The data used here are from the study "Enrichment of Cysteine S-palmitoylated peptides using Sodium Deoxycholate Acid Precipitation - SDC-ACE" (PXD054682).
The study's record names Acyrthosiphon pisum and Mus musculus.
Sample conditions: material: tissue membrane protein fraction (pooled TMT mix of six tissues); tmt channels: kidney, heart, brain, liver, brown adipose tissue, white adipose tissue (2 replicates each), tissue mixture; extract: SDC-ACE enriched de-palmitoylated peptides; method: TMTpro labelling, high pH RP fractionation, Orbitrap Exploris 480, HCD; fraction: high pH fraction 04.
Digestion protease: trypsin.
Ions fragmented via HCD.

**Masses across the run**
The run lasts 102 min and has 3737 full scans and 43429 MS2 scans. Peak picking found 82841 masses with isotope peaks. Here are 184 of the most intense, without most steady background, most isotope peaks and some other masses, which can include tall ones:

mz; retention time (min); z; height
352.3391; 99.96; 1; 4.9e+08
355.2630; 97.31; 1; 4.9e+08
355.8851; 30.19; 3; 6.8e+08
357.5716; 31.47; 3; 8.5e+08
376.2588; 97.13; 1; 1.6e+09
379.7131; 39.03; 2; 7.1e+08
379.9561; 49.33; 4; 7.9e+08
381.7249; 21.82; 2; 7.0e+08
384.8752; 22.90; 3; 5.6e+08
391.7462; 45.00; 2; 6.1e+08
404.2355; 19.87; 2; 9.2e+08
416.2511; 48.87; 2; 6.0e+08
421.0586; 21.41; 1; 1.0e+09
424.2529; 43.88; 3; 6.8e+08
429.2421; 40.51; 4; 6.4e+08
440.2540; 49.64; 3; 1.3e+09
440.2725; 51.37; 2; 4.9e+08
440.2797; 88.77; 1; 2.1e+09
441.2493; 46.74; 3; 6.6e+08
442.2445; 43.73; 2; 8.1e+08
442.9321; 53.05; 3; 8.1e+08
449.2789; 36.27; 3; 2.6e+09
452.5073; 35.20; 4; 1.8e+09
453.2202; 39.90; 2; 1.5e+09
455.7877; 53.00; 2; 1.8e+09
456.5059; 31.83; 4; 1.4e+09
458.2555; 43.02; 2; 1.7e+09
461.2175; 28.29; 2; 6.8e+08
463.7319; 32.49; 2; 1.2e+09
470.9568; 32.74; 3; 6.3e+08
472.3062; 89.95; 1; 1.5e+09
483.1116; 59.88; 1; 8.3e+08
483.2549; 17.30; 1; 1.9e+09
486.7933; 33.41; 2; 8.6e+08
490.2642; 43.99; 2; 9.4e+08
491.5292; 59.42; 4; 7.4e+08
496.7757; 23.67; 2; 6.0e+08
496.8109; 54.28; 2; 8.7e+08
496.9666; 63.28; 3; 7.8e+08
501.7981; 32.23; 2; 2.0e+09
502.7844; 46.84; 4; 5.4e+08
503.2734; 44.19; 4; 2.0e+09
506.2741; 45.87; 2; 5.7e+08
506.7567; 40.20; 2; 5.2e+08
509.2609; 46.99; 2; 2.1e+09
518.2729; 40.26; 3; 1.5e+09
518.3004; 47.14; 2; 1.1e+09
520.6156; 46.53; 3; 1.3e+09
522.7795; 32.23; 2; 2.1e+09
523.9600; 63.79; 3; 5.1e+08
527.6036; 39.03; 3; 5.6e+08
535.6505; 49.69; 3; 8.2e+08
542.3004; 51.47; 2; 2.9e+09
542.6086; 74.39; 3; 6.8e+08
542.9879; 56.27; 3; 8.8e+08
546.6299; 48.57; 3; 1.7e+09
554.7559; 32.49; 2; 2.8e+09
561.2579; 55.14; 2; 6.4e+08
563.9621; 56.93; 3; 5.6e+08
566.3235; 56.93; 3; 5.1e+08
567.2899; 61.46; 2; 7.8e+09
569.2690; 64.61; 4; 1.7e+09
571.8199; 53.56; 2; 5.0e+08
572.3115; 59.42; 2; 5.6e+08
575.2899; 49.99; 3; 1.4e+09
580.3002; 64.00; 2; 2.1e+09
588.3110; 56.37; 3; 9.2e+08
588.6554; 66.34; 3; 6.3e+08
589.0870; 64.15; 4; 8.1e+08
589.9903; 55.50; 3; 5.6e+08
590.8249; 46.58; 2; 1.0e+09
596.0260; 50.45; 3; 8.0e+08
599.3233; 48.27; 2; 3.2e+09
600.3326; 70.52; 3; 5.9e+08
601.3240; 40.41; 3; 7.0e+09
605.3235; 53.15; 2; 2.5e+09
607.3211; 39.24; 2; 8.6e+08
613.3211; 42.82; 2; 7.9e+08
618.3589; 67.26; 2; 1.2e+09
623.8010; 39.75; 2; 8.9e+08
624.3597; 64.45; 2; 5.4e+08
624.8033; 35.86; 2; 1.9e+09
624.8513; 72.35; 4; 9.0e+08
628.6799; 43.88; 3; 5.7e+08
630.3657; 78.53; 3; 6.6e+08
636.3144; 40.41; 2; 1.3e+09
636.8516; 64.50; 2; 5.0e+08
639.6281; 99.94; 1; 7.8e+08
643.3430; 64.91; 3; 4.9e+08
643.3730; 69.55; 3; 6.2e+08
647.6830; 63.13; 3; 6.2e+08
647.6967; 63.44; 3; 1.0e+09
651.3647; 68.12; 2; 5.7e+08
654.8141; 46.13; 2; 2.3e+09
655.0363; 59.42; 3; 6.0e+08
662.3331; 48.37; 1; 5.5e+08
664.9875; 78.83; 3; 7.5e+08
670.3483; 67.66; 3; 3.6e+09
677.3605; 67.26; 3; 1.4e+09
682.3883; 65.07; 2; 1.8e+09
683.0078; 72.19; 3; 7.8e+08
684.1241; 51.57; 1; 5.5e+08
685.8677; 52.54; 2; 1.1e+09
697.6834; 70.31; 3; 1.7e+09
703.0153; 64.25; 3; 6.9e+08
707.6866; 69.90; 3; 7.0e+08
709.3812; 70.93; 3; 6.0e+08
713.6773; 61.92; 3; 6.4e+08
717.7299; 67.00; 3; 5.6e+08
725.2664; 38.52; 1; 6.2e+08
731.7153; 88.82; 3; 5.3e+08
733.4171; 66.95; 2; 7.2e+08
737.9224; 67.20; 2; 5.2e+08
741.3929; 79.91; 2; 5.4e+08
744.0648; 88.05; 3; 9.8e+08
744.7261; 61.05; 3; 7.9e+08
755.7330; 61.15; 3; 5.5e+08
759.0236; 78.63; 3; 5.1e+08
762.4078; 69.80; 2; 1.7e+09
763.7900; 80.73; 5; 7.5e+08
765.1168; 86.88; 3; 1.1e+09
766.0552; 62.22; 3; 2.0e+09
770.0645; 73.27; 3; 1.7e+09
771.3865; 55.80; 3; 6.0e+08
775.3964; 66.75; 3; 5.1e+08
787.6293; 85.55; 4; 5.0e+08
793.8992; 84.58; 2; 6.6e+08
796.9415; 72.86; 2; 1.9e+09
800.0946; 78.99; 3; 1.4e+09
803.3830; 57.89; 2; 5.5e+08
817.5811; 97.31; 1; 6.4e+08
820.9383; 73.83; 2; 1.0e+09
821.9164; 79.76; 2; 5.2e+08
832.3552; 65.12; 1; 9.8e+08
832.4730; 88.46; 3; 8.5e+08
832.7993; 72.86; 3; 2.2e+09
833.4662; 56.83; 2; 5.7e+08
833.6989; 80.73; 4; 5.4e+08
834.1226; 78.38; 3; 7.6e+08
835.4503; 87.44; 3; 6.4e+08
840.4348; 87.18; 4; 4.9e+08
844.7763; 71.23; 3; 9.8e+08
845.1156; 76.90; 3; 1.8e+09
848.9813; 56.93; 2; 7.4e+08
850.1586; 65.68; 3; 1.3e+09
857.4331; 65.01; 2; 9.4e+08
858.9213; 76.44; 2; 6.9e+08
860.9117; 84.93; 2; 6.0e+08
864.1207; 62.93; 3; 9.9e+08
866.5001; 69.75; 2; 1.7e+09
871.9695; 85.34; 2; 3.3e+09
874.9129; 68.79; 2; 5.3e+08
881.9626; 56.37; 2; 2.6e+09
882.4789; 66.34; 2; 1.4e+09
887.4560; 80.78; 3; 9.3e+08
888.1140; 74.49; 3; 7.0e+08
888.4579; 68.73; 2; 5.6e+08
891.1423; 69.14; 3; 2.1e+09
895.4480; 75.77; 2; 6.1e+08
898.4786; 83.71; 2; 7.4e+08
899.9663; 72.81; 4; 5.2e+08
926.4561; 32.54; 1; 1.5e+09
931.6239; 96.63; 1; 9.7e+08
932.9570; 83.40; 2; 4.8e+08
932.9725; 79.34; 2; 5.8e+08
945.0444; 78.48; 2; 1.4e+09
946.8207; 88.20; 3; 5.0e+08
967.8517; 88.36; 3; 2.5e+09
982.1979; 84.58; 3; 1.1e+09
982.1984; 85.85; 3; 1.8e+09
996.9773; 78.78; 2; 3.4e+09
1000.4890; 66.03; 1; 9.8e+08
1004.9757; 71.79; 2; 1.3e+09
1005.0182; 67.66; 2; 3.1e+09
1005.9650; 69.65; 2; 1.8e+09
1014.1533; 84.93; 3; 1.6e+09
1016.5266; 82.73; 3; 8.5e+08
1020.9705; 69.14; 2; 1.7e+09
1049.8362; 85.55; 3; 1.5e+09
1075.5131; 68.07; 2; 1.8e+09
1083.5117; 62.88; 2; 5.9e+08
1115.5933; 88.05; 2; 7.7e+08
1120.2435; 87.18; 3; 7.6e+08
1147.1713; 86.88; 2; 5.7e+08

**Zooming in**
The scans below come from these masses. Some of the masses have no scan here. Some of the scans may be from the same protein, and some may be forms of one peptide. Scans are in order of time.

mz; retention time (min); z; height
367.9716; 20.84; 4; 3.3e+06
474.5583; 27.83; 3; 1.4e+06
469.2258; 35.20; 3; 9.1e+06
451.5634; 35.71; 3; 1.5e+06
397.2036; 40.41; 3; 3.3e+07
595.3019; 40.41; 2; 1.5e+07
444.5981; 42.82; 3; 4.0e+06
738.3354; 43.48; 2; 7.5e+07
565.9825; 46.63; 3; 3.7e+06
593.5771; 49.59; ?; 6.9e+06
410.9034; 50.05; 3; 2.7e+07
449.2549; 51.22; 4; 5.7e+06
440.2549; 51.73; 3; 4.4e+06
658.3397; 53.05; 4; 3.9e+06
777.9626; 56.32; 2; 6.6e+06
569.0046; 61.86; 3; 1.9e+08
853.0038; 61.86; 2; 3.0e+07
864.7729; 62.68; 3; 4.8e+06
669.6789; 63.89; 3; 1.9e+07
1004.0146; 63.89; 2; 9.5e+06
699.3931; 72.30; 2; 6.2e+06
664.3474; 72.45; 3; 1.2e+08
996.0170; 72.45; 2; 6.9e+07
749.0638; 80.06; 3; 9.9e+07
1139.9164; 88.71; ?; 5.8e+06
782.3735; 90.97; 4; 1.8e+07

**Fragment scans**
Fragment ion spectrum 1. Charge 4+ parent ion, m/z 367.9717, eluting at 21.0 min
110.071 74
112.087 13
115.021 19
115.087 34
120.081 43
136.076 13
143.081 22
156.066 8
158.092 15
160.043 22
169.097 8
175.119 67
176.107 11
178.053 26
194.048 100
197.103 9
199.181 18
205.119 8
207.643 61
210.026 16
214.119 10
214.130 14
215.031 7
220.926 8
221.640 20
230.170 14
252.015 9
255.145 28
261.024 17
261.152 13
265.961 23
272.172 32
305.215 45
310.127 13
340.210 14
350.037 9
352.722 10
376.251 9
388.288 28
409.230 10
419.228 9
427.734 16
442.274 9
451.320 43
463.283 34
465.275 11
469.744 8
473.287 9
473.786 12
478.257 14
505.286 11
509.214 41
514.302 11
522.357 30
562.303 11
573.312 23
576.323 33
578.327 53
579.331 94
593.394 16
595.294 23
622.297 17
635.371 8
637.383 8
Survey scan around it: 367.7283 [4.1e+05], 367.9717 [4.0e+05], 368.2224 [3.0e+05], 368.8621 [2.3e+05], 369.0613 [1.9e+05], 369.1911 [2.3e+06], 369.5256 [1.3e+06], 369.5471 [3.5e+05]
Match: [TMTpro]-HK[TMTpro]GEHPR
Confidence: probable, 95%
Other candidates: n/a
From: Formimidoyltransferase-cyclodeaminase (Ftcd, Q91XD4)
Peaks accounted for: 110.071 = imm. H | 175.119 = y1 | 305.215 = cleaved tag | 272.172 = y2 | 255.145 = y2-17 | 595.294 = y5 | 221.640 = b1^2 | 158.092 = y1-17 | 112.087 = imm. R-17 | 514.302 = y6^2 | 409.230 = y3 | 442.274 = b1 | 205.119 = y3^2

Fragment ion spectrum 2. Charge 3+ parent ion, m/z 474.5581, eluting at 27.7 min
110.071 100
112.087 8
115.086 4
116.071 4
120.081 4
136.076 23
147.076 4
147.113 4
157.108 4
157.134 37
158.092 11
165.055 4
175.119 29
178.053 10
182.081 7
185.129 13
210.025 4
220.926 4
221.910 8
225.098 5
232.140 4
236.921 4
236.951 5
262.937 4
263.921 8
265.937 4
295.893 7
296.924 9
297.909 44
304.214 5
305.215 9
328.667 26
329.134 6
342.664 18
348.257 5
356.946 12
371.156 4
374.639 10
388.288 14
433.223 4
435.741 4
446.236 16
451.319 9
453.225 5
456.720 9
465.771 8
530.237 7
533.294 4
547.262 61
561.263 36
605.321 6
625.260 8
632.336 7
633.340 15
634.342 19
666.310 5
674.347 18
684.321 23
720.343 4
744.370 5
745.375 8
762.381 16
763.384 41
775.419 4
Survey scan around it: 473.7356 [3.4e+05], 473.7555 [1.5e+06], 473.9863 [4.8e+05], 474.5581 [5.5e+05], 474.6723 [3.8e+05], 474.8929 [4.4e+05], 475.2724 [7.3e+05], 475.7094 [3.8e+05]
Match: RQFDHLDSTM[Oxidation]R
Confidence: confident, 98%
Other candidates: n/a
From: Formimidoyltransferase-cyclodeaminase (Ftcd, Q91XD4)
Peaks accounted for: 110.071 = imm. H | 547.262 = b4 | 561.263 = y5-64 | 175.119 = y1 | 684.321 = b5 | 342.664 = b5^2 | 674.347 = y6-64 | 446.236 = y4-64 | 158.092 = y1-17 | 456.720 = b7^2 | 625.260 = y5 | 112.087 = imm. R-17 | 530.237 = b4-17 | 666.310 = b5-18 | 453.225 = precursor-64^3 | 157.108 = y1-18 | 120.081 = imm. F

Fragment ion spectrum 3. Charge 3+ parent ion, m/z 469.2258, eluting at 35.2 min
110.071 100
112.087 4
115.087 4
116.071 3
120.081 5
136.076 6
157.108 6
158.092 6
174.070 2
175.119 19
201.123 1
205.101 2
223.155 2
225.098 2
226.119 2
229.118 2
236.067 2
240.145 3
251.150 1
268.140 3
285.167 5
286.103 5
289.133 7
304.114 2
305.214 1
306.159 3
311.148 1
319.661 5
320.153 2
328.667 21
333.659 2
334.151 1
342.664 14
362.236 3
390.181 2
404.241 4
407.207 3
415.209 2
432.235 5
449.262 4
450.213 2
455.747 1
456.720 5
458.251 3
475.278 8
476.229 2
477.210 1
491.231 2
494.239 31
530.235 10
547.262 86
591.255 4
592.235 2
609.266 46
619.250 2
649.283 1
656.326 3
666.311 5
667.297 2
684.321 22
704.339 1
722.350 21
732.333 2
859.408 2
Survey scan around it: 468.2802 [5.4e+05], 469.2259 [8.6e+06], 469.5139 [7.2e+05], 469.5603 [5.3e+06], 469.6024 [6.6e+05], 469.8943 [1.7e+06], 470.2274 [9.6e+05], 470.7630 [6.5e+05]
Against scan 2, this peptide measures about 16.00 Da lighter. The peaks in common include scan 2's b4, b5, b5^2, b7^2 and y1. Moved by the same mass: scan 2's y5 to 609.266.
Match: RQFDHLDSTMR
Confidence: confident, 99%
Other candidates: n/a
From: Formimidoyltransferase-cyclodeaminase (Ftcd, Q91XD4)
Peaks accounted for: 110.071 = imm. H | 547.262 = b4 | 609.266 = y5 | 494.239 = y4 | 684.321 = b5 | 722.350 = y6 | 175.119 = y1 | 342.664 = b5^2 | 530.235 = b4-17 | 289.133 = y2-17 | 157.108 = y1-18 | 158.092 = y1-17 | 666.311 = b5-18 | 432.235 = b3 | 456.720 = b7^2 | 286.103 = internal-DST-18 | 120.081 = imm. F | 285.167 = b2 | 112.087 = imm. R-17 | 404.241 = a3 | 591.255 = y5-18 | 656.326 = a5 | 268.140 = b2-17 | 407.207 = y3 | 306.159 = y2 | 223.155 = internal-HL-28 | 333.659 = b5-18^2 | 667.297 = b5-17 | 592.235 = y5-17 | 390.181 = y3-17 | 415.209 = b3-17 | 859.408 = y7 | 229.118 = internal-LD | 304.114 = internal-DST | 476.229 = y4-18 | 491.231 = b8-18^2 | 704.339 = y6-18 | 251.150 = internal-HL | 477.210 = y4-17 | 201.123 = internal-LD-28 | 334.151 = b5-17^2

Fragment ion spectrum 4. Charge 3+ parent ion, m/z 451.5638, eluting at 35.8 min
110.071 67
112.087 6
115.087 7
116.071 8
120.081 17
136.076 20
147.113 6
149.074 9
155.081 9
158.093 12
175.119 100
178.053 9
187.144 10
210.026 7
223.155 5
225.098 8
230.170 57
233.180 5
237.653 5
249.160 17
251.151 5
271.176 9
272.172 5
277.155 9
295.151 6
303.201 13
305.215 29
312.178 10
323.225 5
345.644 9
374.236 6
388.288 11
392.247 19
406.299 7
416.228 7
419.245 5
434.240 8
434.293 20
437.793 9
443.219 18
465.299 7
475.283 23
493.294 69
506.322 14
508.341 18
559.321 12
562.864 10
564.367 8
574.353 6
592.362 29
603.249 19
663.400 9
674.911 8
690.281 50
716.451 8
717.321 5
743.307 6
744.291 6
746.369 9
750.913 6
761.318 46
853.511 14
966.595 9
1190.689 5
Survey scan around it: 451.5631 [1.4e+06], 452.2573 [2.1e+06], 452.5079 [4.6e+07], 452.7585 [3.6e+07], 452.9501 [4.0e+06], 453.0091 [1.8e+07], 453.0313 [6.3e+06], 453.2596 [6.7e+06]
Match: [TMTpro]-STVASC[Carbamidomethyl]MHR
Confidence: confident, 99%
Other candidates: n/a
From: Calcium/calmodulin-dependent protein kinase type II subunit alpha (Camk2a, P11798)
Peaks accounted for: 175.119 = y1 | 493.294 = b2 | 110.071 = imm. H | 690.281 = y5 | 761.318 = y6 | 592.362 = b3 | 305.215 = cleaved tag | 475.283 = b2-18 | 392.247 = b1 | 603.249 = y4 | 443.219 = y3 | 158.093 = y1-17 | 312.178 = y2 | 663.400 = b4 | 345.644 = y5^2 | 564.367 = a3 | 465.299 = a2 | 744.291 = y6-17 | 574.353 = b3-18 | 112.087 = imm. R-17 | 295.151 = y2-17 | 743.307 = y6-18

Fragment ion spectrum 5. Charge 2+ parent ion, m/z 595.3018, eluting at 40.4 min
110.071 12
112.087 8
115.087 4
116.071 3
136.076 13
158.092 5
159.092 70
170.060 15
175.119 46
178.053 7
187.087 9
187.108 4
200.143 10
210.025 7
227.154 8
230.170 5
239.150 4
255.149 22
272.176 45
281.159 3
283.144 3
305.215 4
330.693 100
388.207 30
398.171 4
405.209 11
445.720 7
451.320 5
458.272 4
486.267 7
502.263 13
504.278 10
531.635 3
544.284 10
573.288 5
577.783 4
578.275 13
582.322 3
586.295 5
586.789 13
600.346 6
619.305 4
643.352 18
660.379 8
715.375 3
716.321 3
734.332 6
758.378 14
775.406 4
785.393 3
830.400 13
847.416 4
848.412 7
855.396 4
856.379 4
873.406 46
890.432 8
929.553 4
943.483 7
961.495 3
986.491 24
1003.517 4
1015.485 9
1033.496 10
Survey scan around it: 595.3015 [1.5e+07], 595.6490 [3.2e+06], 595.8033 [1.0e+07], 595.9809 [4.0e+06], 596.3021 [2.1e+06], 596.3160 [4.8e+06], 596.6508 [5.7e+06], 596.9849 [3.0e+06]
Match: WIDDVRTER
Confidence: confident, 99%
Other candidates: n/a
From: Ras-related protein Rab-6A (Rab6a, P35279) (or a close relative)
Peaks accounted for: 330.693 = y5^2 | 159.092 = imm. W | 175.119 = y1 | 873.406 = y7-17 | 272.176 = a2 | 388.207 = y6^2 | 986.491 = y8-17 | 643.352 = y5-17 | 758.378 = y6-17 | 586.789 = precursor-17^2 | 502.263 = y8^2 | 405.209 = y3 | 544.284 = y4-17 | 1015.485 = b8 | 890.432 = y7 | 112.087 = imm. R-17 | 660.379 = y5 | 486.267 = internal-VRTE | 445.720 = y7^2 | 586.295 = precursor-18^2 | 158.092 = y1-17 | 775.406 = y6 | 1003.517 = y8 | 281.159 = y4^2 | 785.393 = b6

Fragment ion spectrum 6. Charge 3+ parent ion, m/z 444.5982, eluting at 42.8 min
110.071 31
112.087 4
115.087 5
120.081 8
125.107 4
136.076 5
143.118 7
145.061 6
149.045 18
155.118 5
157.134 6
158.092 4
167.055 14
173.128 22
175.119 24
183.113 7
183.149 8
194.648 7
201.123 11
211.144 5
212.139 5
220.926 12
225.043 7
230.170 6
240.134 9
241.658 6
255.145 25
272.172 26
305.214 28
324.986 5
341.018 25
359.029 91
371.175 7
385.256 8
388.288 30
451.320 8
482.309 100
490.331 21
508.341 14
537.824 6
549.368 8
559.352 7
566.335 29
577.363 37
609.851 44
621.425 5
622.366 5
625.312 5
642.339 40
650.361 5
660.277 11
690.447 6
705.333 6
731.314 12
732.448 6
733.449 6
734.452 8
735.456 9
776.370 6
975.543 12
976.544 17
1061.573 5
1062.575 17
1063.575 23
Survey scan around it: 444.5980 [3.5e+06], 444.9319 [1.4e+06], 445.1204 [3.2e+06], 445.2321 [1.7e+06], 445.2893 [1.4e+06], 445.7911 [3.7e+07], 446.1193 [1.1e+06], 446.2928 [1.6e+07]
Match: LSGK[TMTpro]C[Carbamidomethyl]PLPR
Confidence: confident, 99%
Other candidates: n/a
From: Protein MON2 homolog (Mon2, Q80TL7)
Peaks accounted for: 482.309 = y4 | 609.851 = y8^2 | 642.339 = y5 | 577.363 = internal-SGK[TMTpro] | 566.335 = y7^2 | 305.214 = cleaved tag | 272.172 = y2 | 255.145 = y2-17 | 175.119 = y1 | 173.128 = a2 | 201.123 = b2 | 240.134 = b3-18 | 385.256 = y3 | 183.113 = b2-18 | 371.175 = internal-C[Carbamidomethyl]PL | 559.352 = internal-SGK[TMTpro]-18 | 241.658 = y4^2 | 537.824 = y6^2 | 690.447 = b4 | 625.312 = y5-17 | 650.361 = internal-GK[TMTpro]C[Carbamidomethyl] | 158.092 = y1-17 | 112.087 = imm. R-17

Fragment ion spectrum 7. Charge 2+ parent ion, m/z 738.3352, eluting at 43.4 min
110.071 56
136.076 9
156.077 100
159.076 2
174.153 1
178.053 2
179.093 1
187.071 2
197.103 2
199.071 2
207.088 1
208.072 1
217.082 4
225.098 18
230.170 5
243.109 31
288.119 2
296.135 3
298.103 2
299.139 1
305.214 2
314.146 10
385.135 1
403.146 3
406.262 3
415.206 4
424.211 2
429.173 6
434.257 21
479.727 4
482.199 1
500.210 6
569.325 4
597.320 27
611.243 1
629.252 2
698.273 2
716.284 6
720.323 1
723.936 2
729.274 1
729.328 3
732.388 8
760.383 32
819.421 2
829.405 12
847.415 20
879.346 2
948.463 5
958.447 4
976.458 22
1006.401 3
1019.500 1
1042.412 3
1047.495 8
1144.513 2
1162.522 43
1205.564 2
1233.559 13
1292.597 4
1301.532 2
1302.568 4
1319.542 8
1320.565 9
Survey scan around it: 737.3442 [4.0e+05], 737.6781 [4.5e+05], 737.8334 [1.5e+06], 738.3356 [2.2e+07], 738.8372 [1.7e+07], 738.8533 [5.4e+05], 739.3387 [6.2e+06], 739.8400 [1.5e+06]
Match: [TMTpro]-EYYSEADASH
Confidence: confident, 99%
Other candidates: n/a
From: Calcium/calmodulin-dependent protein kinase type II subunit alpha (Camk2a, P11798) (or a close relative)
Peaks accounted for: 156.077 = y1 | 110.071 = imm. H | 1162.522 = b7 | 760.383 = b3 | 243.109 = y2 | 597.320 = b2 | 976.458 = b5 | 434.257 = b1 | 847.415 = b4 | 225.098 = y2-18 | 1233.559 = b8 | 829.405 = b4-18 | 314.146 = y3 | 136.076 = imm. Y | 1047.495 = b6 | 732.388 = a3 | 429.173 = y4 | 500.210 = y5 | 716.284 = y7 | 948.463 = a5 | 217.082 = internal-SE | 958.447 = b5-18 | 569.325 = a2 | 729.328 = precursor-18^2 | 406.262 = a1 | 403.146 = internal-SEAD | 1042.412 = y9 | 296.135 = y3-18 | 199.071 = internal-SE-18 | 1205.564 = a8 | 305.214 = cleaved tag | 879.346 = y8 | 819.421 = a4 | 629.252 = y6 | 187.071 = internal-AD | 1144.513 = b7-18 | 288.119 = internal-SEA | 159.076 = internal-AS | 698.273 = y7-18 | 611.243 = y6-18 | 1019.500 = a6 | 482.199 = y5-18

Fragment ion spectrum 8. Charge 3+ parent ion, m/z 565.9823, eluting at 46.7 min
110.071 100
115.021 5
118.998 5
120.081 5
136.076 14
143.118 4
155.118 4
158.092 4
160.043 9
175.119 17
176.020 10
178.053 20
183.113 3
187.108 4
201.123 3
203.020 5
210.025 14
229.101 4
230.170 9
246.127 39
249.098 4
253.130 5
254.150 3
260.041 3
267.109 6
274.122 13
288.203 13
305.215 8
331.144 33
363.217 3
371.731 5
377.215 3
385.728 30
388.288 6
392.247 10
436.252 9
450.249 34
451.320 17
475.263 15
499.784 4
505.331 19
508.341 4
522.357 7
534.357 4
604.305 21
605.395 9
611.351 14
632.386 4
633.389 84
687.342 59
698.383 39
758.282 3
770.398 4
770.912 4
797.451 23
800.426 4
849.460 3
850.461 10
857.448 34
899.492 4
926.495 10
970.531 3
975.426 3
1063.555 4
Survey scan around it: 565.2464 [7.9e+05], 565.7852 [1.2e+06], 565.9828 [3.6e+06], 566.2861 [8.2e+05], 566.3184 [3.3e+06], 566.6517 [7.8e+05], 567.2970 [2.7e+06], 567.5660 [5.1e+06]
Match: [TMTpro]-SLQHEVSC[Carbamidomethyl]K[TMTpro]
Confidence: confident, 99%
Other candidates: n/a
From: Nucleoporin SEH1 (Seh1l, Q8R2U0)
Peaks accounted for: 110.071 = imm. H | 633.389 = b3 | 698.383 = y3 | 450.249 = b5^2 | 385.728 = b4^2 | 797.451 = y4 | 505.331 = b2 | 451.320 = y1 | 611.351 = y2 | 926.495 = y5 | 392.247 = b1 | 605.395 = a3 | 305.215 = cleaved tag | 267.109 = internal-HE | 899.492 = b5 | 187.108 = internal-VS | 249.098 = internal-HE-18 | 1063.555 = y6 | 499.784 = b6^2 | 377.215 = b4-17^2

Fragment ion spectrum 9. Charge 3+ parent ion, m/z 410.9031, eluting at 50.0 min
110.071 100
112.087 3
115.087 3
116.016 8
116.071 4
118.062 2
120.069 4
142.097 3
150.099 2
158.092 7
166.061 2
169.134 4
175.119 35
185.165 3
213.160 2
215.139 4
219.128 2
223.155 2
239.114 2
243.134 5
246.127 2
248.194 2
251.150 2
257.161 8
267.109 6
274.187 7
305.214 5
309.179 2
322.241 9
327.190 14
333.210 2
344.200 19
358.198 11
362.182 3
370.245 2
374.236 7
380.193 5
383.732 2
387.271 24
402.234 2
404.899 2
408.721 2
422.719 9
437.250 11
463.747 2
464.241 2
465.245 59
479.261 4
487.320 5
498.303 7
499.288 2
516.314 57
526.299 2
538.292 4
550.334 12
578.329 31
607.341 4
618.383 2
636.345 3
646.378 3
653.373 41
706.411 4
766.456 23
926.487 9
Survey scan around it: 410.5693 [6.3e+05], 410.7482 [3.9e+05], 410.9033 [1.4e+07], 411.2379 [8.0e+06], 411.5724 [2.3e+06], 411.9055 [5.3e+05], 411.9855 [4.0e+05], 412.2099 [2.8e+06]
Match: [TMTpro]-C[Carbamidomethyl]LHELVR
Confidence: confident, 99%
Other candidates: n/a
From: Chitobiosyldiphosphodolichol beta-mannosyltransferase (Alg1, Q921Q3)
Peaks accounted for: 110.071 = imm. H | 465.245 = b1 | 516.314 = y4 | 653.373 = y5 | 175.119 = y1 | 578.329 = b2 | 387.271 = y3 | 766.456 = y6 | 327.190 = y5^2 | 550.334 = a2 | 437.250 = a1 | 358.198 = b3^2 | 422.719 = b4^2 | 257.161 = y2-17 | 498.303 = y4-18 | 274.187 = y2 | 158.092 = y1-17 | 267.109 = internal-HE | 380.193 = internal-LHE | 243.134 = internal-EL | 305.214 = cleaved tag | 215.139 = internal-EL-28 | 479.261 = b5^2 | 112.087 = imm. R-17 | 636.345 = y5-17 | 185.165 = internal-LV-28 | 362.182 = internal-LHE-18 | 251.150 = internal-LH | 223.155 = internal-LH-28 | 239.114 = internal-HE-28 | 370.245 = y3-17 | 499.288 = y4-17 | 404.899 = precursor-18^3 | 213.160 = internal-LV | 383.732 = y6^2

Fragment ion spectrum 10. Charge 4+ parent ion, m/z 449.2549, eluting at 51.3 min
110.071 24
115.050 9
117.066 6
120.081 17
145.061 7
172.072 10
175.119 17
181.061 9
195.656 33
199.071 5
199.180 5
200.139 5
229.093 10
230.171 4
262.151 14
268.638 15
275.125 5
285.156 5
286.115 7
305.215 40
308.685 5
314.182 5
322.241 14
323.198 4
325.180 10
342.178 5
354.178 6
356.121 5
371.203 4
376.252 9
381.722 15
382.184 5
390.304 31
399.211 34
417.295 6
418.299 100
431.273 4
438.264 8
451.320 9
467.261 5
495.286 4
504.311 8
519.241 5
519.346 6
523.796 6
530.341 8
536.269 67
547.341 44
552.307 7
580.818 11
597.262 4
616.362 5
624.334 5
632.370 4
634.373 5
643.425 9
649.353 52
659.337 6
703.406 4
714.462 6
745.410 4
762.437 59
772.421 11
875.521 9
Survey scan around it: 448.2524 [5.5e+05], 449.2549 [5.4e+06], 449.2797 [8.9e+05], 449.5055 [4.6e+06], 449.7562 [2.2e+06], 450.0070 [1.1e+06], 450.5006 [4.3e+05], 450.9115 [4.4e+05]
Match: [TMTpro]-IESGGGNILIHHSR
Confidence: confident, 99%
Other candidates: n/a
From: Protein MON2 homolog (Mon2, Q80TL7)
Peaks accounted for: 418.299 = b1 | 536.269 = y4 | 762.437 = y6 | 649.353 = y5 | 547.341 = b2 | 305.215 = cleaved tag | 399.211 = y3 | 390.304 = a1 | 110.071 = imm. H | 175.119 = y1 | 268.638 = y4^2 | 381.722 = y6^2 | 262.151 = y2 | 580.818 = y11^2 | 229.093 = internal-GGN | 172.072 = internal-GN | 325.180 = y5^2 | 115.050 = internal-GG | 875.521 = y7 | 438.264 = y7^2 | 145.061 = internal-SG | 286.115 = internal-GGGN | 552.307 = y10^2 | 523.796 = y9^2 | 519.346 = a2 | 117.066 = internal-SG-28 | 616.362 = b3-18 | 519.241 = y4-17 | 624.334 = y12^2 | 275.125 = internal-HH | 382.184 = y3-17 | 634.373 = b3 | 342.178 = internal-GGNI | 285.156 = internal-GNI | 495.286 = y8^2 | 745.410 = y6-17

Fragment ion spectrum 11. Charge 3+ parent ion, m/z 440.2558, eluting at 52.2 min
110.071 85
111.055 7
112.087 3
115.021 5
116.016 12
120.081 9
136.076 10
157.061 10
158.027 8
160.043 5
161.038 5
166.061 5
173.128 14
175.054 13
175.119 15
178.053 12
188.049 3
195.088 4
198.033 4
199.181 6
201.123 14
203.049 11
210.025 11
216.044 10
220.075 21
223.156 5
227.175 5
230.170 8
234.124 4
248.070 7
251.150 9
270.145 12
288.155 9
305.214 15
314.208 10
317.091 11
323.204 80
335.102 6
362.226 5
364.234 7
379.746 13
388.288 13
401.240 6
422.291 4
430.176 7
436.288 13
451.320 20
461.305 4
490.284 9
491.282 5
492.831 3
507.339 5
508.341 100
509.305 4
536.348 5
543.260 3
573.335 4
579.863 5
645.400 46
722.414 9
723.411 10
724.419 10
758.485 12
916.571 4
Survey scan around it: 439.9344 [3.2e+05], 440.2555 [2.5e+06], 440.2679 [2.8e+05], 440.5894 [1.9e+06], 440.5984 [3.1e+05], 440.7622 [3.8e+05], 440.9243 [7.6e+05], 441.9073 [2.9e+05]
Match: no peptide assigned

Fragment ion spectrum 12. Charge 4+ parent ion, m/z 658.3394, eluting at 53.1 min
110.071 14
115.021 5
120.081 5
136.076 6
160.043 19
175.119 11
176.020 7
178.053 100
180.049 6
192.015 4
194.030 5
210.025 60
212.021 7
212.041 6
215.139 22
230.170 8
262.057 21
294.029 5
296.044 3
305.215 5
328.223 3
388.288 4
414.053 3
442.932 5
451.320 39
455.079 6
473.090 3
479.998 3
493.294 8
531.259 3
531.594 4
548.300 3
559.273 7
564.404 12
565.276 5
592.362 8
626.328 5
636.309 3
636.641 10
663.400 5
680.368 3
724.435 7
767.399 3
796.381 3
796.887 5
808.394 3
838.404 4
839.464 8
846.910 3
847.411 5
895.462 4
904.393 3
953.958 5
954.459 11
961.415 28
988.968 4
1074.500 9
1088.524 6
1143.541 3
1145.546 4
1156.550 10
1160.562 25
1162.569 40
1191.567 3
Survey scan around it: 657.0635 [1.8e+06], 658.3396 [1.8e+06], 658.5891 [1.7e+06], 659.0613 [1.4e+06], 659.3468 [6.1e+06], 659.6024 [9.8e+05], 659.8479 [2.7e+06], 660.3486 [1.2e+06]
Relative to scan 4, this peptide measures about 1277.66 Da heavier. Recurring here: that scan's b2, b3 and b4.
Match: [TMTpro]-STVASC[Carbamidomethyl]MHRQETVDC[Carbamidomethyl]LK[TMTpro]
Confidence: confident, 99%
Other candidates: n/a
From: Calcium/calmodulin-dependent protein kinase type II subunit alpha (Camk2a, P11798)
Peaks accounted for: 451.320 = y1 | 110.071 = imm. H | 564.404 = y2 | 954.459 = b14^2 M+1 | 493.294 = b2 | 592.362 = b3 | 839.464 = y4 | 724.435 = y3 | 847.411 = b12^2 M+1 | 305.215 = cleaved tag | 663.400 = b4 | 953.958 = b14^2 | 796.887 = b11^2 M+1 | 531.594 = b11^3 M+1 | 838.404 = b12-17^2 | 636.309 = b14^3 | 796.381 = b11^2 | 531.259 = b11^3 | 846.910 = b12^2

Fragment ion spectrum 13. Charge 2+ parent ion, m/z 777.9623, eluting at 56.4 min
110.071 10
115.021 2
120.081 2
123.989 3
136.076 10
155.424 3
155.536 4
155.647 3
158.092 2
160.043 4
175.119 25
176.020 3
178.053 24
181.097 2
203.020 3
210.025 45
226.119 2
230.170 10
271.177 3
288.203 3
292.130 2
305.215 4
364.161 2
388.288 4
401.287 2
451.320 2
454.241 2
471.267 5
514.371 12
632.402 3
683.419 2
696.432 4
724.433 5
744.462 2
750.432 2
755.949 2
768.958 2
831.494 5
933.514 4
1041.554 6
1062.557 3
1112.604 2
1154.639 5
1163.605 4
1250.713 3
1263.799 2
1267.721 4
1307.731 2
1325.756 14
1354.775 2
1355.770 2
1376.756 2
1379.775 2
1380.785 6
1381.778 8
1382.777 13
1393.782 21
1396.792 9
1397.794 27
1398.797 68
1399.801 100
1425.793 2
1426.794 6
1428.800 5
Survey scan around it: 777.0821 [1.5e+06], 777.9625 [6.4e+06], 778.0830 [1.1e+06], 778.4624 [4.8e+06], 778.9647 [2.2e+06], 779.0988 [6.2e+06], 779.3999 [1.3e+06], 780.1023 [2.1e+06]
Match: YQK[TMTpro]STELLIR
Confidence: confident, 99%
Other candidates: n/a
From: Histone H3.3 (H3-3a, P84244) (or a close relative)
Peaks accounted for: 175.119 = y1 | 514.371 = y4 | 136.076 = imm. Y | 1041.554 = b6 | 831.494 = y7 | 1154.639 = b7 | 724.433 = b3 | 1267.721 = b8 | 305.215 = cleaved tag | 696.432 = y9^2 | 632.402 = y8^2 | 271.177 = y2-17 | 288.203 = y2 | 401.287 = y3 | 744.462 = y6 | 1263.799 = y8 | 158.092 = y1-17 | 292.130 = b2 | 768.958 = precursor-18^2

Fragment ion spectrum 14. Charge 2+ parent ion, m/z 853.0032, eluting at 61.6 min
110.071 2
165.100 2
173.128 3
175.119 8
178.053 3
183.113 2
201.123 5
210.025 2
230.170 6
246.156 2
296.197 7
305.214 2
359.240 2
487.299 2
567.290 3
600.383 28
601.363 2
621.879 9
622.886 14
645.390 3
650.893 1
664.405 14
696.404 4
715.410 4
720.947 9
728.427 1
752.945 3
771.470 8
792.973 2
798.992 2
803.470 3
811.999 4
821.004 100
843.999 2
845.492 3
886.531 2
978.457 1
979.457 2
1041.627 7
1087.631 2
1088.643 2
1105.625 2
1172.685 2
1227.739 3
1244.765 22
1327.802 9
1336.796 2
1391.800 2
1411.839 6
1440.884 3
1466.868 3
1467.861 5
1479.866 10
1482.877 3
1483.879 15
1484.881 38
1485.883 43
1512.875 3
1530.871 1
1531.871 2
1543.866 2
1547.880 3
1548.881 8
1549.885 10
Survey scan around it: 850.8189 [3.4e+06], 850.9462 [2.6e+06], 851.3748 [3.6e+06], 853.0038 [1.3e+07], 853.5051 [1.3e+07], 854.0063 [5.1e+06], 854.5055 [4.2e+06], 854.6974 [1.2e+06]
Match: VTIM[Oxidation]PK[TMTpro]DIQLAR
Confidence: confident, 99%
Other candidates: n/a
From: Histone H3.3 (H3-3a, P84244) (or a close relative)
Peaks accounted for: 821.004 = precursor-64^2 | 600.383 = y5 | 1244.765 = y8 | 622.886 = y8^2 | 664.405 = y9-64^2 | 720.947 = y10-64^2 | 1327.802 = y9-64 | 175.119 = y1 | 771.470 = y11-64^2 | 1041.627 = b7-64 | 296.197 = b3-18 | 201.123 = b2 | 696.404 = y9^2 | 715.410 = y6 | 803.470 = y11^2 | 1440.884 = y10-64 | 645.390 = internal-PK[TMTpro]D | 1512.875 = b11-18 | 1227.739 = y8-17 | 173.128 = a2 | 752.945 = y10^2 | 1105.625 = b7 | 843.999 = precursor-18^2 | 183.113 = b2-18 | 487.299 = y4 | 246.156 = y2 | 1391.800 = y9 | 305.214 = cleaved tag | 886.531 = internal-PK[TMTpro]DIQ | 359.240 = y3

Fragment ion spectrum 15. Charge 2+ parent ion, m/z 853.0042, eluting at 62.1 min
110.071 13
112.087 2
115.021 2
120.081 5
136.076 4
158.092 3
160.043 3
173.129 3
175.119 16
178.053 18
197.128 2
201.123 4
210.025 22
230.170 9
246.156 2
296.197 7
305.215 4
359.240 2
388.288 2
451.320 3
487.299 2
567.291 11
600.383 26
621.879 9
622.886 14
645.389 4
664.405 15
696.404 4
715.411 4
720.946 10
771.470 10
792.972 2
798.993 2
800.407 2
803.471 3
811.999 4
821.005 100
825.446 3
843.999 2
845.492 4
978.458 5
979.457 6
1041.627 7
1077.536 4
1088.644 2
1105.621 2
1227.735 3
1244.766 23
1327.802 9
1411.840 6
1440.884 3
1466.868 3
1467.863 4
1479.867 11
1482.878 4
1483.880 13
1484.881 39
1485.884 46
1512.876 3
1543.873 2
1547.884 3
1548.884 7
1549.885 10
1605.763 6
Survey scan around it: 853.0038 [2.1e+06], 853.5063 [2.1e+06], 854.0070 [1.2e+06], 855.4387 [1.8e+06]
Same precursor as scan 14. Shared peaks include scan 14's y3, y4, y5, y6, y8, y8^2, y9^2 and y11^2.
Match: VTIM[Oxidation]PK[TMTpro]DIQLAR
Confidence: confident, 99%
Other candidates: n/a
From: Histone H3.3 (H3-3a, P84244) (or a close relative)
Peaks accounted for: 821.005 = precursor-64^2 | 600.383 = y5 | 1244.766 = y8 | 175.119 = y1 | 664.405 = y9-64^2 | 622.886 = y8^2 | 771.470 = y11-64^2 | 1327.802 = y9-64 | 1041.627 = b7-64 | 296.197 = b3-18 | 305.215 = cleaved tag | 201.123 = b2 | 696.404 = y9^2 | 645.389 = internal-PK[TMTpro]D | 715.411 = y6 | 1440.884 = y10-64 | 803.471 = y11^2 | 173.129 = a2 | 1512.876 = b11-18 | 1227.735 = y8-17 | 158.092 = y1-17 | 843.999 = precursor-18^2 | 1105.621 = b7 | 487.299 = y4 | 112.087 = imm. R-17 | 359.240 = y3 | 246.156 = y2

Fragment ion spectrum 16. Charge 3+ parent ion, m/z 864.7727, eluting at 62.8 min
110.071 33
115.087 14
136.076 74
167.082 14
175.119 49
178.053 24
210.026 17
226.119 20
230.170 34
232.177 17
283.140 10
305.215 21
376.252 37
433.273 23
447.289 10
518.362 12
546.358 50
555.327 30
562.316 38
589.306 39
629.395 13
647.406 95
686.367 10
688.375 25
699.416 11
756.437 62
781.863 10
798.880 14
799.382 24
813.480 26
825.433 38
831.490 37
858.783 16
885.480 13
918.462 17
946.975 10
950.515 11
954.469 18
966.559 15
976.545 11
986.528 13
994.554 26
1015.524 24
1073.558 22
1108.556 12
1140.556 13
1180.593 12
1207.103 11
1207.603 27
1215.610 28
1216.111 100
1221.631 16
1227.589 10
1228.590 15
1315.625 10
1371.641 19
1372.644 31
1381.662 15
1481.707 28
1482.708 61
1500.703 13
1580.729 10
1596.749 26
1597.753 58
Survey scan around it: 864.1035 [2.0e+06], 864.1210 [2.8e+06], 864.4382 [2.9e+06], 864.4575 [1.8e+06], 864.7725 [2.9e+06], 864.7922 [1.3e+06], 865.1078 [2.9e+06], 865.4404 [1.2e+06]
Match: [TMTpro]-AGITPSYPQGSSWEHVSNNVR selected as M+2
Confidence: confident, 99%
Other candidates: n/a
From: Tectonin beta-propeller repeat-containing protein 1 (Tecpr1, Q80VP0)
Peaks accounted for: 647.406 = b4 | 136.076 = imm. Y | 1597.753 = y14 M+1 | 546.358 = b3 | 175.119 = y1 | 589.306 = y5 | 825.433 = y7 | 376.252 = b1 | 831.490 = b6 | 110.071 = imm. H | 1372.644 = y12 M+1 | 994.554 = b7 | 1596.749 = y14 | 813.480 = b6-18 | 688.375 = y6 | 799.382 = y14^2 M+1 | 433.273 = b2 | 305.215 = cleaved tag | 226.119 = internal-PQ | 1371.641 = y12 | 954.469 = y8 | 1228.590 = y10 M+1 | 966.559 = a7 | 798.880 = y14^2 | 629.395 = b4-18 | 1140.556 = y9 | 518.362 = a3 | 976.545 = b7-18 | 283.140 = internal-PQG | 1227.589 = y10

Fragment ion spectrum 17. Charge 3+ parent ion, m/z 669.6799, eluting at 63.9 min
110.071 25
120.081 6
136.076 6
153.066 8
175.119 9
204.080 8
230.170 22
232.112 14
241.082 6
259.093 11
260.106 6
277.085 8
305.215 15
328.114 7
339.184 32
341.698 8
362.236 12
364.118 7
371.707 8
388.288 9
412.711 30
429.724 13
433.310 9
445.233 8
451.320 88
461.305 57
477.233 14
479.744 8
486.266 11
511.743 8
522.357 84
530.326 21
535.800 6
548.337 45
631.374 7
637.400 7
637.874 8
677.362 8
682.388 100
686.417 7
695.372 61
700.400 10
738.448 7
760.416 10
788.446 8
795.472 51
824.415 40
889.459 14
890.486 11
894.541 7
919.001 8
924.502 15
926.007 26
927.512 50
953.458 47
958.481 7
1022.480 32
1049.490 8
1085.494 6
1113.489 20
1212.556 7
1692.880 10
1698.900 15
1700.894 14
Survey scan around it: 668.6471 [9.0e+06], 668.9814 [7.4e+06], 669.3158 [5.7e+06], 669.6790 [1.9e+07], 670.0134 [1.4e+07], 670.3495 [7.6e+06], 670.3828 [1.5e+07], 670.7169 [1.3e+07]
Match: [TMTpro]-GVSM[Oxidation]EEC[Carbamidomethyl]VLC[Carbamidomethyl]AK[TMTpro]
Confidence: confident, 99%
Other candidates: n/a
From: Formimidoyltransferase-cyclodeaminase (Ftcd, Q91XD4)
Peaks accounted for: 682.388 = y3 | 451.320 = y1 | 522.357 = y2 | 695.372 = b4 | 461.305 = b2 | 795.472 = y4 | 953.458 = b6 | 548.337 = b3 | 824.415 = b5 | 530.326 = b3-18 | 1113.489 = b7 | 305.215 = cleaved tag | 889.459 = b6-64 | 232.112 = internal-C[Carbamidomethyl]V-28 | 362.236 = b1 | 259.093 = internal-EE | 760.416 = b5-64 | 433.310 = a2 | 341.698 = y3^2 | 1049.490 = b7-64 | 677.362 = b4-18 | 277.085 = internal-M[Oxidation]E | 631.374 = b4-64 | 894.541 = y5 | 1212.556 = b8 | 364.118 = internal-SM[Oxidation]E | 1085.494 = a7 | 241.082 = internal-EE-18 | 260.106 = internal-C[Carbamidomethyl]V

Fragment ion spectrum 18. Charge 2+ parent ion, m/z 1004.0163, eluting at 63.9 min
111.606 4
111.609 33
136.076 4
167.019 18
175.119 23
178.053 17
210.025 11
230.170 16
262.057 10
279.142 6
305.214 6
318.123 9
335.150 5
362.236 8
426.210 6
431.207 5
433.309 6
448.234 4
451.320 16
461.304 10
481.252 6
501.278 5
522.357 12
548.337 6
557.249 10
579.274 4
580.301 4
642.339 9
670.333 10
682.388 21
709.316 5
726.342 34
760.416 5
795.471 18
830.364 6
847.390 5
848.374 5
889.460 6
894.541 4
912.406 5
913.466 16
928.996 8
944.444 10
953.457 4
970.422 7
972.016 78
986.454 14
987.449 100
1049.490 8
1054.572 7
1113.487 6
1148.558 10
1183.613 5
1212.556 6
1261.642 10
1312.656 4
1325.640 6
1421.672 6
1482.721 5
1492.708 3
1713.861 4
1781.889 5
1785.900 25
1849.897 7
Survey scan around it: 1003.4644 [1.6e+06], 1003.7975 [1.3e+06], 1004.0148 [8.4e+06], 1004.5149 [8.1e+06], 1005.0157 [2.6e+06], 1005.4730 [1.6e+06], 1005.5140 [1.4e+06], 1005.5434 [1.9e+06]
The same neutral mass as scan 17, at another charge and at about the same time. The peaks in common include that scan's b6, b7, b8, y1, y2, y3, y4 and y5.
Match: [TMTpro]-GVSM[Oxidation]EEC[Carbamidomethyl]VLC[Carbamidomethyl]AK[TMTpro]
Confidence: confident, 99%
Other candidates: n/a
From: Formimidoyltransferase-cyclodeaminase (Ftcd, Q91XD4)
Peaks accounted for: 972.016 = precursor-64^2 | 682.388 = y3 | 795.471 = y4 | 451.320 = y1 | 522.357 = y2 | 461.304 = b2 | 1148.558 = b8-64 | 1261.642 = b9-64 | 362.236 = b1 | 1049.490 = b7-64 | 1054.572 = y6 | 305.214 = cleaved tag | 548.337 = b3 | 1212.556 = b8 | 889.460 = b6-64 | 433.309 = a2 | 1113.487 = b7 | 1325.640 = b9 | 1421.672 = b10-64 | 1482.721 = y10-64 | 760.416 = b5-64 | 1183.613 = y7 | 894.541 = y5 | 953.457 = b6 | 1312.656 = y8 | 1492.708 = b11-64

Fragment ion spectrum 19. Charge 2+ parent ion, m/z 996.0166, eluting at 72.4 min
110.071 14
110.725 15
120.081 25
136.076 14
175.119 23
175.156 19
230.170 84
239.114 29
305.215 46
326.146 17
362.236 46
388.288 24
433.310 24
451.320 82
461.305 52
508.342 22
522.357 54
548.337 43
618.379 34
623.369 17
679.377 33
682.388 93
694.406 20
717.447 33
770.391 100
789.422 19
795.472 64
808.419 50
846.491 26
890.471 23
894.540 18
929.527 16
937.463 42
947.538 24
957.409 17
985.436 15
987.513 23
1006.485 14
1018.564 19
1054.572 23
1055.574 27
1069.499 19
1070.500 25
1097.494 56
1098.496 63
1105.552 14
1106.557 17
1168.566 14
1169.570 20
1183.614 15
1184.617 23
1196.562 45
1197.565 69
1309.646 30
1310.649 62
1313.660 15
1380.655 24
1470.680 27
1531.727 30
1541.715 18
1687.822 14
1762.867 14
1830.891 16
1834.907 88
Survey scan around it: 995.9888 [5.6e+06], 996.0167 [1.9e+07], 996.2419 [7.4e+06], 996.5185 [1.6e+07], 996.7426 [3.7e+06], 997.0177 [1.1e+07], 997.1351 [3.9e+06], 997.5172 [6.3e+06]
Relative to scan 17, this peptide measures about 16.00 Da lighter. Shared peaks include that scan's b1, b2, b3, y1, y2, y3, y4 and y5. Shifted by that mass: that scan's b4 to 679.377, b5 to 808.419, b6 to 937.463, b7 to 1097.494, b8 to 1196.562.
Match: [TMTpro]-GVSMEEC[Carbamidomethyl]VLC[Carbamidomethyl]AK[TMTpro]
Confidence: confident, 99%
Other candidates: n/a
From: Formimidoyltransferase-cyclodeaminase (Ftcd, Q91XD4)
Peaks accounted for: 682.388 = y3 | 451.320 = y1 | 795.472 = y4 | 1098.496 = b7 M+1 | 1097.494 = b7 | 522.357 = y2 | 461.305 = b2 | 808.419 = b5 | 305.215 = cleaved tag | 362.236 = b1 | 1196.562 = b8 | 548.337 = b3 | 937.463 = b6 | 679.377 = b4 | 1309.646 = b9 | 1055.574 = y6 M+1 | 433.310 = a2 | 1054.572 = y6 | 1169.570 = a8 M+1 | 1069.499 = a7 | 894.540 = y5 | 1183.614 = y7 | 1168.566 = a8

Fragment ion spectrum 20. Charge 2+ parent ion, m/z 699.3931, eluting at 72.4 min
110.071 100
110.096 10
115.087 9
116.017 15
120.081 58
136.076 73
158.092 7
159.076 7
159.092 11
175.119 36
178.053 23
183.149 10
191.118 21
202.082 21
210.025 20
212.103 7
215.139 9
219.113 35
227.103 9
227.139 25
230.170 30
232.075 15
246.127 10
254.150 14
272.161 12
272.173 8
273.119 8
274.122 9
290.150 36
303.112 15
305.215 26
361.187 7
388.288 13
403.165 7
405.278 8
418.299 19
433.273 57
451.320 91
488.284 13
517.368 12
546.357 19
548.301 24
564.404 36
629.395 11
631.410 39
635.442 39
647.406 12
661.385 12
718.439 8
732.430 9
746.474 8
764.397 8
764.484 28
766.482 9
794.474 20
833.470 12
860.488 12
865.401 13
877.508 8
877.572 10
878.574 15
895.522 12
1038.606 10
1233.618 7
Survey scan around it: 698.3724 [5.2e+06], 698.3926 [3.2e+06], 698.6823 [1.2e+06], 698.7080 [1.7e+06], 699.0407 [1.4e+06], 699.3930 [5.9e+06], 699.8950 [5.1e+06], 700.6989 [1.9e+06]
Match: AFAAC[Carbamidomethyl]LEAIK[TMTpro]
Confidence: confident, 99%
Other candidates: n/a
From: Formimidoyltransferase-cyclodeaminase (Ftcd, Q91XD4)
Peaks accounted for: 451.320 = y1 | 120.081 = imm. F | 635.442 = y3 | 290.150 = b3 | 564.404 = y2 | 219.113 = b2 | 764.484 = y4 | 305.215 = cleaved tag | 191.118 = a2 | 303.112 = internal-AAC[Carbamidomethyl] | 877.572 = y5 | 746.474 = y4-18 | 361.187 = b4 | 403.165 = internal-C[Carbamidomethyl]LE

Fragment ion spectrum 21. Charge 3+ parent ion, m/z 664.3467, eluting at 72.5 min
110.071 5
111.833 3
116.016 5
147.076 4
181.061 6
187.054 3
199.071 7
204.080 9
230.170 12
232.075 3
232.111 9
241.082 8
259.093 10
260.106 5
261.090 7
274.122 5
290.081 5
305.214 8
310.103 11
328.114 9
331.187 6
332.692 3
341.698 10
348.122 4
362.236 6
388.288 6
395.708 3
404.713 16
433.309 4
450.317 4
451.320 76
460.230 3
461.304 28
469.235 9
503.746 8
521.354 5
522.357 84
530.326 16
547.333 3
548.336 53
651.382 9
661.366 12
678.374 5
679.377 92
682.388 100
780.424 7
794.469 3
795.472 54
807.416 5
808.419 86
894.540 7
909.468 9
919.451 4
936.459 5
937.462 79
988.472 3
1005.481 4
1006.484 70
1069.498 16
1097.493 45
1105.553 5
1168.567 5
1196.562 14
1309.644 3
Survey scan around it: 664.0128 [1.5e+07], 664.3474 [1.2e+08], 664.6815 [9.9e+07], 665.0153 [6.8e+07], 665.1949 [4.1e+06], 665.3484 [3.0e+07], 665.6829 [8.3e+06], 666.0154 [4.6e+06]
Same neutral mass as scan 19, at another charge and at about the same time. The peaks in common include scan 19's b7, b8, b9, y1, y2, y3, y4 and y5.
Match: [TMTpro]-GVSMEEC[Carbamidomethyl]VLC[Carbamidomethyl]AK[TMTpro]
Confidence: confident, 99%
Other candidates: n/a
From: Formimidoyltransferase-cyclodeaminase (Ftcd, Q91XD4)
Peaks accounted for: 682.388 = y3 | 679.377 = b4 | 808.419 = b5 | 522.357 = y2 | 937.462 = b6 | 451.320 = y1 | 795.472 = y4 | 548.336 = b3 | 1097.493 = b7 | 461.304 = b2 | 1069.498 = a7 | 530.326 = b3-18 | 1196.562 = b8 | 661.366 = b4-18 | 259.093 = internal-EE | 341.698 = y3^2 | 232.111 = internal-C[Carbamidomethyl]V-28 | 909.468 = a6 | 651.382 = a4 | 204.080 = internal-C[Carbamidomethyl]A-28 | 305.214 = cleaved tag | 241.082 = internal-EE-18 | 261.090 = internal-ME | 780.424 = a5 | 894.540 = y5 | 362.236 = b1 | 274.122 = internal-LC[Carbamidomethyl] | 1168.567 = a8 | 290.081 = internal-EC[Carbamidomethyl] | 260.106 = internal-C[Carbamidomethyl]V | 348.122 = internal-SME | 919.451 = b6-18 | 433.309 = a2 | 232.075 = internal-C[Carbamidomethyl]A | 1309.644 = b9

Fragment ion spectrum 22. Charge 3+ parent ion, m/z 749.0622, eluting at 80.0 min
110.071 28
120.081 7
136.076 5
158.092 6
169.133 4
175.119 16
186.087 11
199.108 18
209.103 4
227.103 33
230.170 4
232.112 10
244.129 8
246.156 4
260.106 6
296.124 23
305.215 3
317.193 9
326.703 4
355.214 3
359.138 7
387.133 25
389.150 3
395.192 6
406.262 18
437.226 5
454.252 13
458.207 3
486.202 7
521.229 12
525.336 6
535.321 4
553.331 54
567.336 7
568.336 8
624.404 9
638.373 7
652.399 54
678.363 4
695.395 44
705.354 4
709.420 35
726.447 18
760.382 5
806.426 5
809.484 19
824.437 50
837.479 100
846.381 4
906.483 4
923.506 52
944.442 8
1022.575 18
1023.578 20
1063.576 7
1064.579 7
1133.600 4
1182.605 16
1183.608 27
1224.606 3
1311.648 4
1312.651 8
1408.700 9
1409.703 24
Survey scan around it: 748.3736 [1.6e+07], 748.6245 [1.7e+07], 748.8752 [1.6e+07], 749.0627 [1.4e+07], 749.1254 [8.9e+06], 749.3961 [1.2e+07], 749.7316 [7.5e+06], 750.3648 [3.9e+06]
Match: [TMTpro]-TFVGQPEC[Carbamidomethyl]VVEGALHAAR
Confidence: confident, 99%
Other candidates: n/a
From: Formimidoyltransferase-cyclodeaminase (Ftcd, Q91XD4)
Peaks accounted for: 837.479 = b5 | 652.399 = b3 | 553.331 = b2 | 923.506 = y9 | 824.437 = y8 | 695.395 = y7 | 709.420 = b4 | 227.103 = internal-PE | 110.071 = imm. H | 387.133 = internal-PEC[Carbamidomethyl] | 1023.578 = y10 M+1 | 809.484 = a5 | 406.262 = b1 | 1022.575 = y10 | 199.108 = internal-PE-28 | 175.119 = y1 | 1182.605 = y11 | 454.252 = y4 | 186.087 = internal-GQ | 232.112 = internal-C[Carbamidomethyl]V-28 | 624.404 = a3 | 1408.700 = y13 | 317.193 = y3 | 486.202 = internal-PEC[Carbamidomethyl]V | 567.336 = y5 | 1064.579 = b7 M+1 | 638.373 = y6 | 1063.576 = b7 | 120.081 = imm. F | 158.092 = y1-17 | 260.106 = internal-C[Carbamidomethyl]V | 525.336 = a2 | 806.426 = y8-18 | 437.226 = y4-17 | 1311.648 = y12 | 535.321 = b2-18 | 246.156 = y2 | 906.483 = y9-17 | 678.363 = y7-17 | 209.103 = internal-HA | 305.215 = cleaved tag | 389.150 = internal-EC[Carbamidomethyl]V

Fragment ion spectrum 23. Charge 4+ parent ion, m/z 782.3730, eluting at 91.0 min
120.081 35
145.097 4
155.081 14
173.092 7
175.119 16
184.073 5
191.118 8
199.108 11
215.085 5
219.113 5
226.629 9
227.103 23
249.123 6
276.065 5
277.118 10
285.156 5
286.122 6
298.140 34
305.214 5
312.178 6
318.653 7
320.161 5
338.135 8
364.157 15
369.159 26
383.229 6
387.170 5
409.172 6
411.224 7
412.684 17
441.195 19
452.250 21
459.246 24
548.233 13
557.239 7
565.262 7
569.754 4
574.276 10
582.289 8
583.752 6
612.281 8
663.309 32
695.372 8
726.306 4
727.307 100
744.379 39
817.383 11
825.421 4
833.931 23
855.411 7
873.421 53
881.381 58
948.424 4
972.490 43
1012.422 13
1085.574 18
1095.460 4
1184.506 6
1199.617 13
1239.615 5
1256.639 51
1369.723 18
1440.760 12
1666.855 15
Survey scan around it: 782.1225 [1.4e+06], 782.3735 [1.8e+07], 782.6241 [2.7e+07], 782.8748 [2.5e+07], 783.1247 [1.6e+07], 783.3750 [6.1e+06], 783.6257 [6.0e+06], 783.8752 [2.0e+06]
Match: [TMTpro]-M[Oxidation]C[Carbamidomethyl]DPGMTAFEPEALGNLVEGLDFHR
Confidence: confident, 99%
Other candidates: n/a
From: Calcium/calmodulin-dependent protein kinase type II subunit alpha (Camk2a, P11798)
Peaks accounted for: 727.307 = b3 | 881.381 = b5 | 873.421 = y7 | 1256.639 = y11 | 972.490 = y8 | 744.379 = y6 | 120.081 = imm. F | 298.140 = internal-PEA | 663.309 = b3-64 | 459.246 = y3 | 833.931 = y15^2 | 227.103 = internal-EP | 452.250 = b1 | 1085.574 = y9 | 1369.723 = y12 | 175.119 = y1 | 1666.855 = y15 | 155.081 = internal-PG | 1199.617 = y10 | 1012.422 = b6 | 1440.760 = y13 | 817.383 = b5-64 | 199.108 = internal-EP-28 | 574.276 = y4 | 277.118 = internal-FE | 582.289 = internal-PEALGN | 191.118 = internal-AF-28 | 612.281 = b2 | 411.224 = internal-PEAL | 855.411 = y7-18 | 173.092 = internal-TA | 312.178 = y2 | 1184.506 = b8 | 286.122 = internal-PGM | 249.123 = internal-FE-28 | 276.065 = internal-C[Carbamidomethyl]D | 219.113 = internal-AF | 1239.615 = y11-17 | 320.161 = internal-TAF | 285.156 = internal-LGN | 305.214 = cleaved tag | 387.170 = internal-PGMT | 948.424 = b6-64 | 825.421 = y15-17^2 | 145.097 = internal-TA-28 | 1095.460 = b7-18

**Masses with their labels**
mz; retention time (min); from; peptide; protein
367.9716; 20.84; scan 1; [TMTpro]-HK[TMTpro]GEHPR; Ftcd
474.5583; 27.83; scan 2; RQFDHLDSTM[Oxidation]R; Ftcd
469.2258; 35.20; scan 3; RQFDHLDSTMR; Ftcd
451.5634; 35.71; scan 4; [TMTpro]-STVASC[Carbamidomethyl]MHR; Camk2a
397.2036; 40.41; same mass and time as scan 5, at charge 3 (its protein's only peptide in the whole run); WIDDVRTER; Rab6a (or a close relative) (rests on one peptide)
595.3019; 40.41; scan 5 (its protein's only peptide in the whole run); WIDDVRTER; Rab6a (or a close relative) (rests on one peptide)
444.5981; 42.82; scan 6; LSGK[TMTpro]C[Carbamidomethyl]PLPR; Mon2
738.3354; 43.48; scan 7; [TMTpro]-EYYSEADASH; Camk2a (or a close relative)
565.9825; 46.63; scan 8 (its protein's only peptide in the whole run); [TMTpro]-SLQHEVSC[Carbamidomethyl]K[TMTpro]; Seh1l (rests on one peptide)
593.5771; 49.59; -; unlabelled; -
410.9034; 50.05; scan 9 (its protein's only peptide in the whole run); [TMTpro]-C[Carbamidomethyl]LHELVR; Alg1 (rests on one peptide)
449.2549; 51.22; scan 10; [TMTpro]-IESGGGNILIHHSR; Mon2
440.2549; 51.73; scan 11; unlabelled; -
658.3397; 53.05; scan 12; [TMTpro]-STVASC[Carbamidomethyl]MHRQETVDC[Carbamidomethyl]LK[TMTpro]; Camk2a
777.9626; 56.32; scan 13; YQK[TMTpro]STELLIR; H3-3a (or a close relative)
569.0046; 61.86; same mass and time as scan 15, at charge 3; VTIM[Oxidation]PK[TMTpro]DIQLAR; H3-3a (or a close relative)
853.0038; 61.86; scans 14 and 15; VTIM[Oxidation]PK[TMTpro]DIQLAR; H3-3a (or a close relative)
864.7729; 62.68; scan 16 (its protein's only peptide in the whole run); [TMTpro]-AGITPSYPQGSSWEHVSNNVR selected as M+2; Tecpr1 (rests on one peptide)
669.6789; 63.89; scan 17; [TMTpro]-GVSM[Oxidation]EEC[Carbamidomethyl]VLC[Carbamidomethyl]AK[TMTpro]; Ftcd
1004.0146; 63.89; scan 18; [TMTpro]-GVSM[Oxidation]EEC[Carbamidomethyl]VLC[Carbamidomethyl]AK[TMTpro]; Ftcd
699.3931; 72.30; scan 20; AFAAC[Carbamidomethyl]LEAIK[TMTpro]; Ftcd
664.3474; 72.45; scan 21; [TMTpro]-GVSMEEC[Carbamidomethyl]VLC[Carbamidomethyl]AK[TMTpro]; Ftcd
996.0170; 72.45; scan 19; [TMTpro]-GVSMEEC[Carbamidomethyl]VLC[Carbamidomethyl]AK[TMTpro]; Ftcd
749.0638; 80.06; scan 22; [TMTpro]-TFVGQPEC[Carbamidomethyl]VVEGALHAAR; Ftcd
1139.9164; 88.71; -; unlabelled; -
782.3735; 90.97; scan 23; [TMTpro]-M[Oxidation]C[Carbamidomethyl]DPGMTAFEPEALGNLVEGLDFHR; Camk2a

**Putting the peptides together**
- Scans 1, 2, 3, 17, 18, 19, 20, 21 and 22: 5 peptides of Formimidoyltransferase-cyclodeaminase (Ftcd, Q91XD4). These scans cover residues 50-67, 78-84, 98-109, 382-392 and 415-424 of its 541 residues.
- Scans 4, 7, 12 and 23: 4 peptides of Calcium/calmodulin-dependent protein kinase type II subunit alpha (Camk2a, P11798). These scans cover residues 105-114, 275-291 and 372-396 of its 478 residues. 1 of the peptides could also come from a close relative.
- Scans 6 and 10: 2 peptides of Protein MON2 homolog (Mon2, Q80TL7). These scans cover residues 1089-1102 and 1626-1634 of its 1715 residues.
- Scans 13, 14 and 15: 2 peptides of Histone H3.3 (H3-3a, P84244). These scans cover residues 55-64 and 118-129 of its 136 residues. Each could also come from a close relative.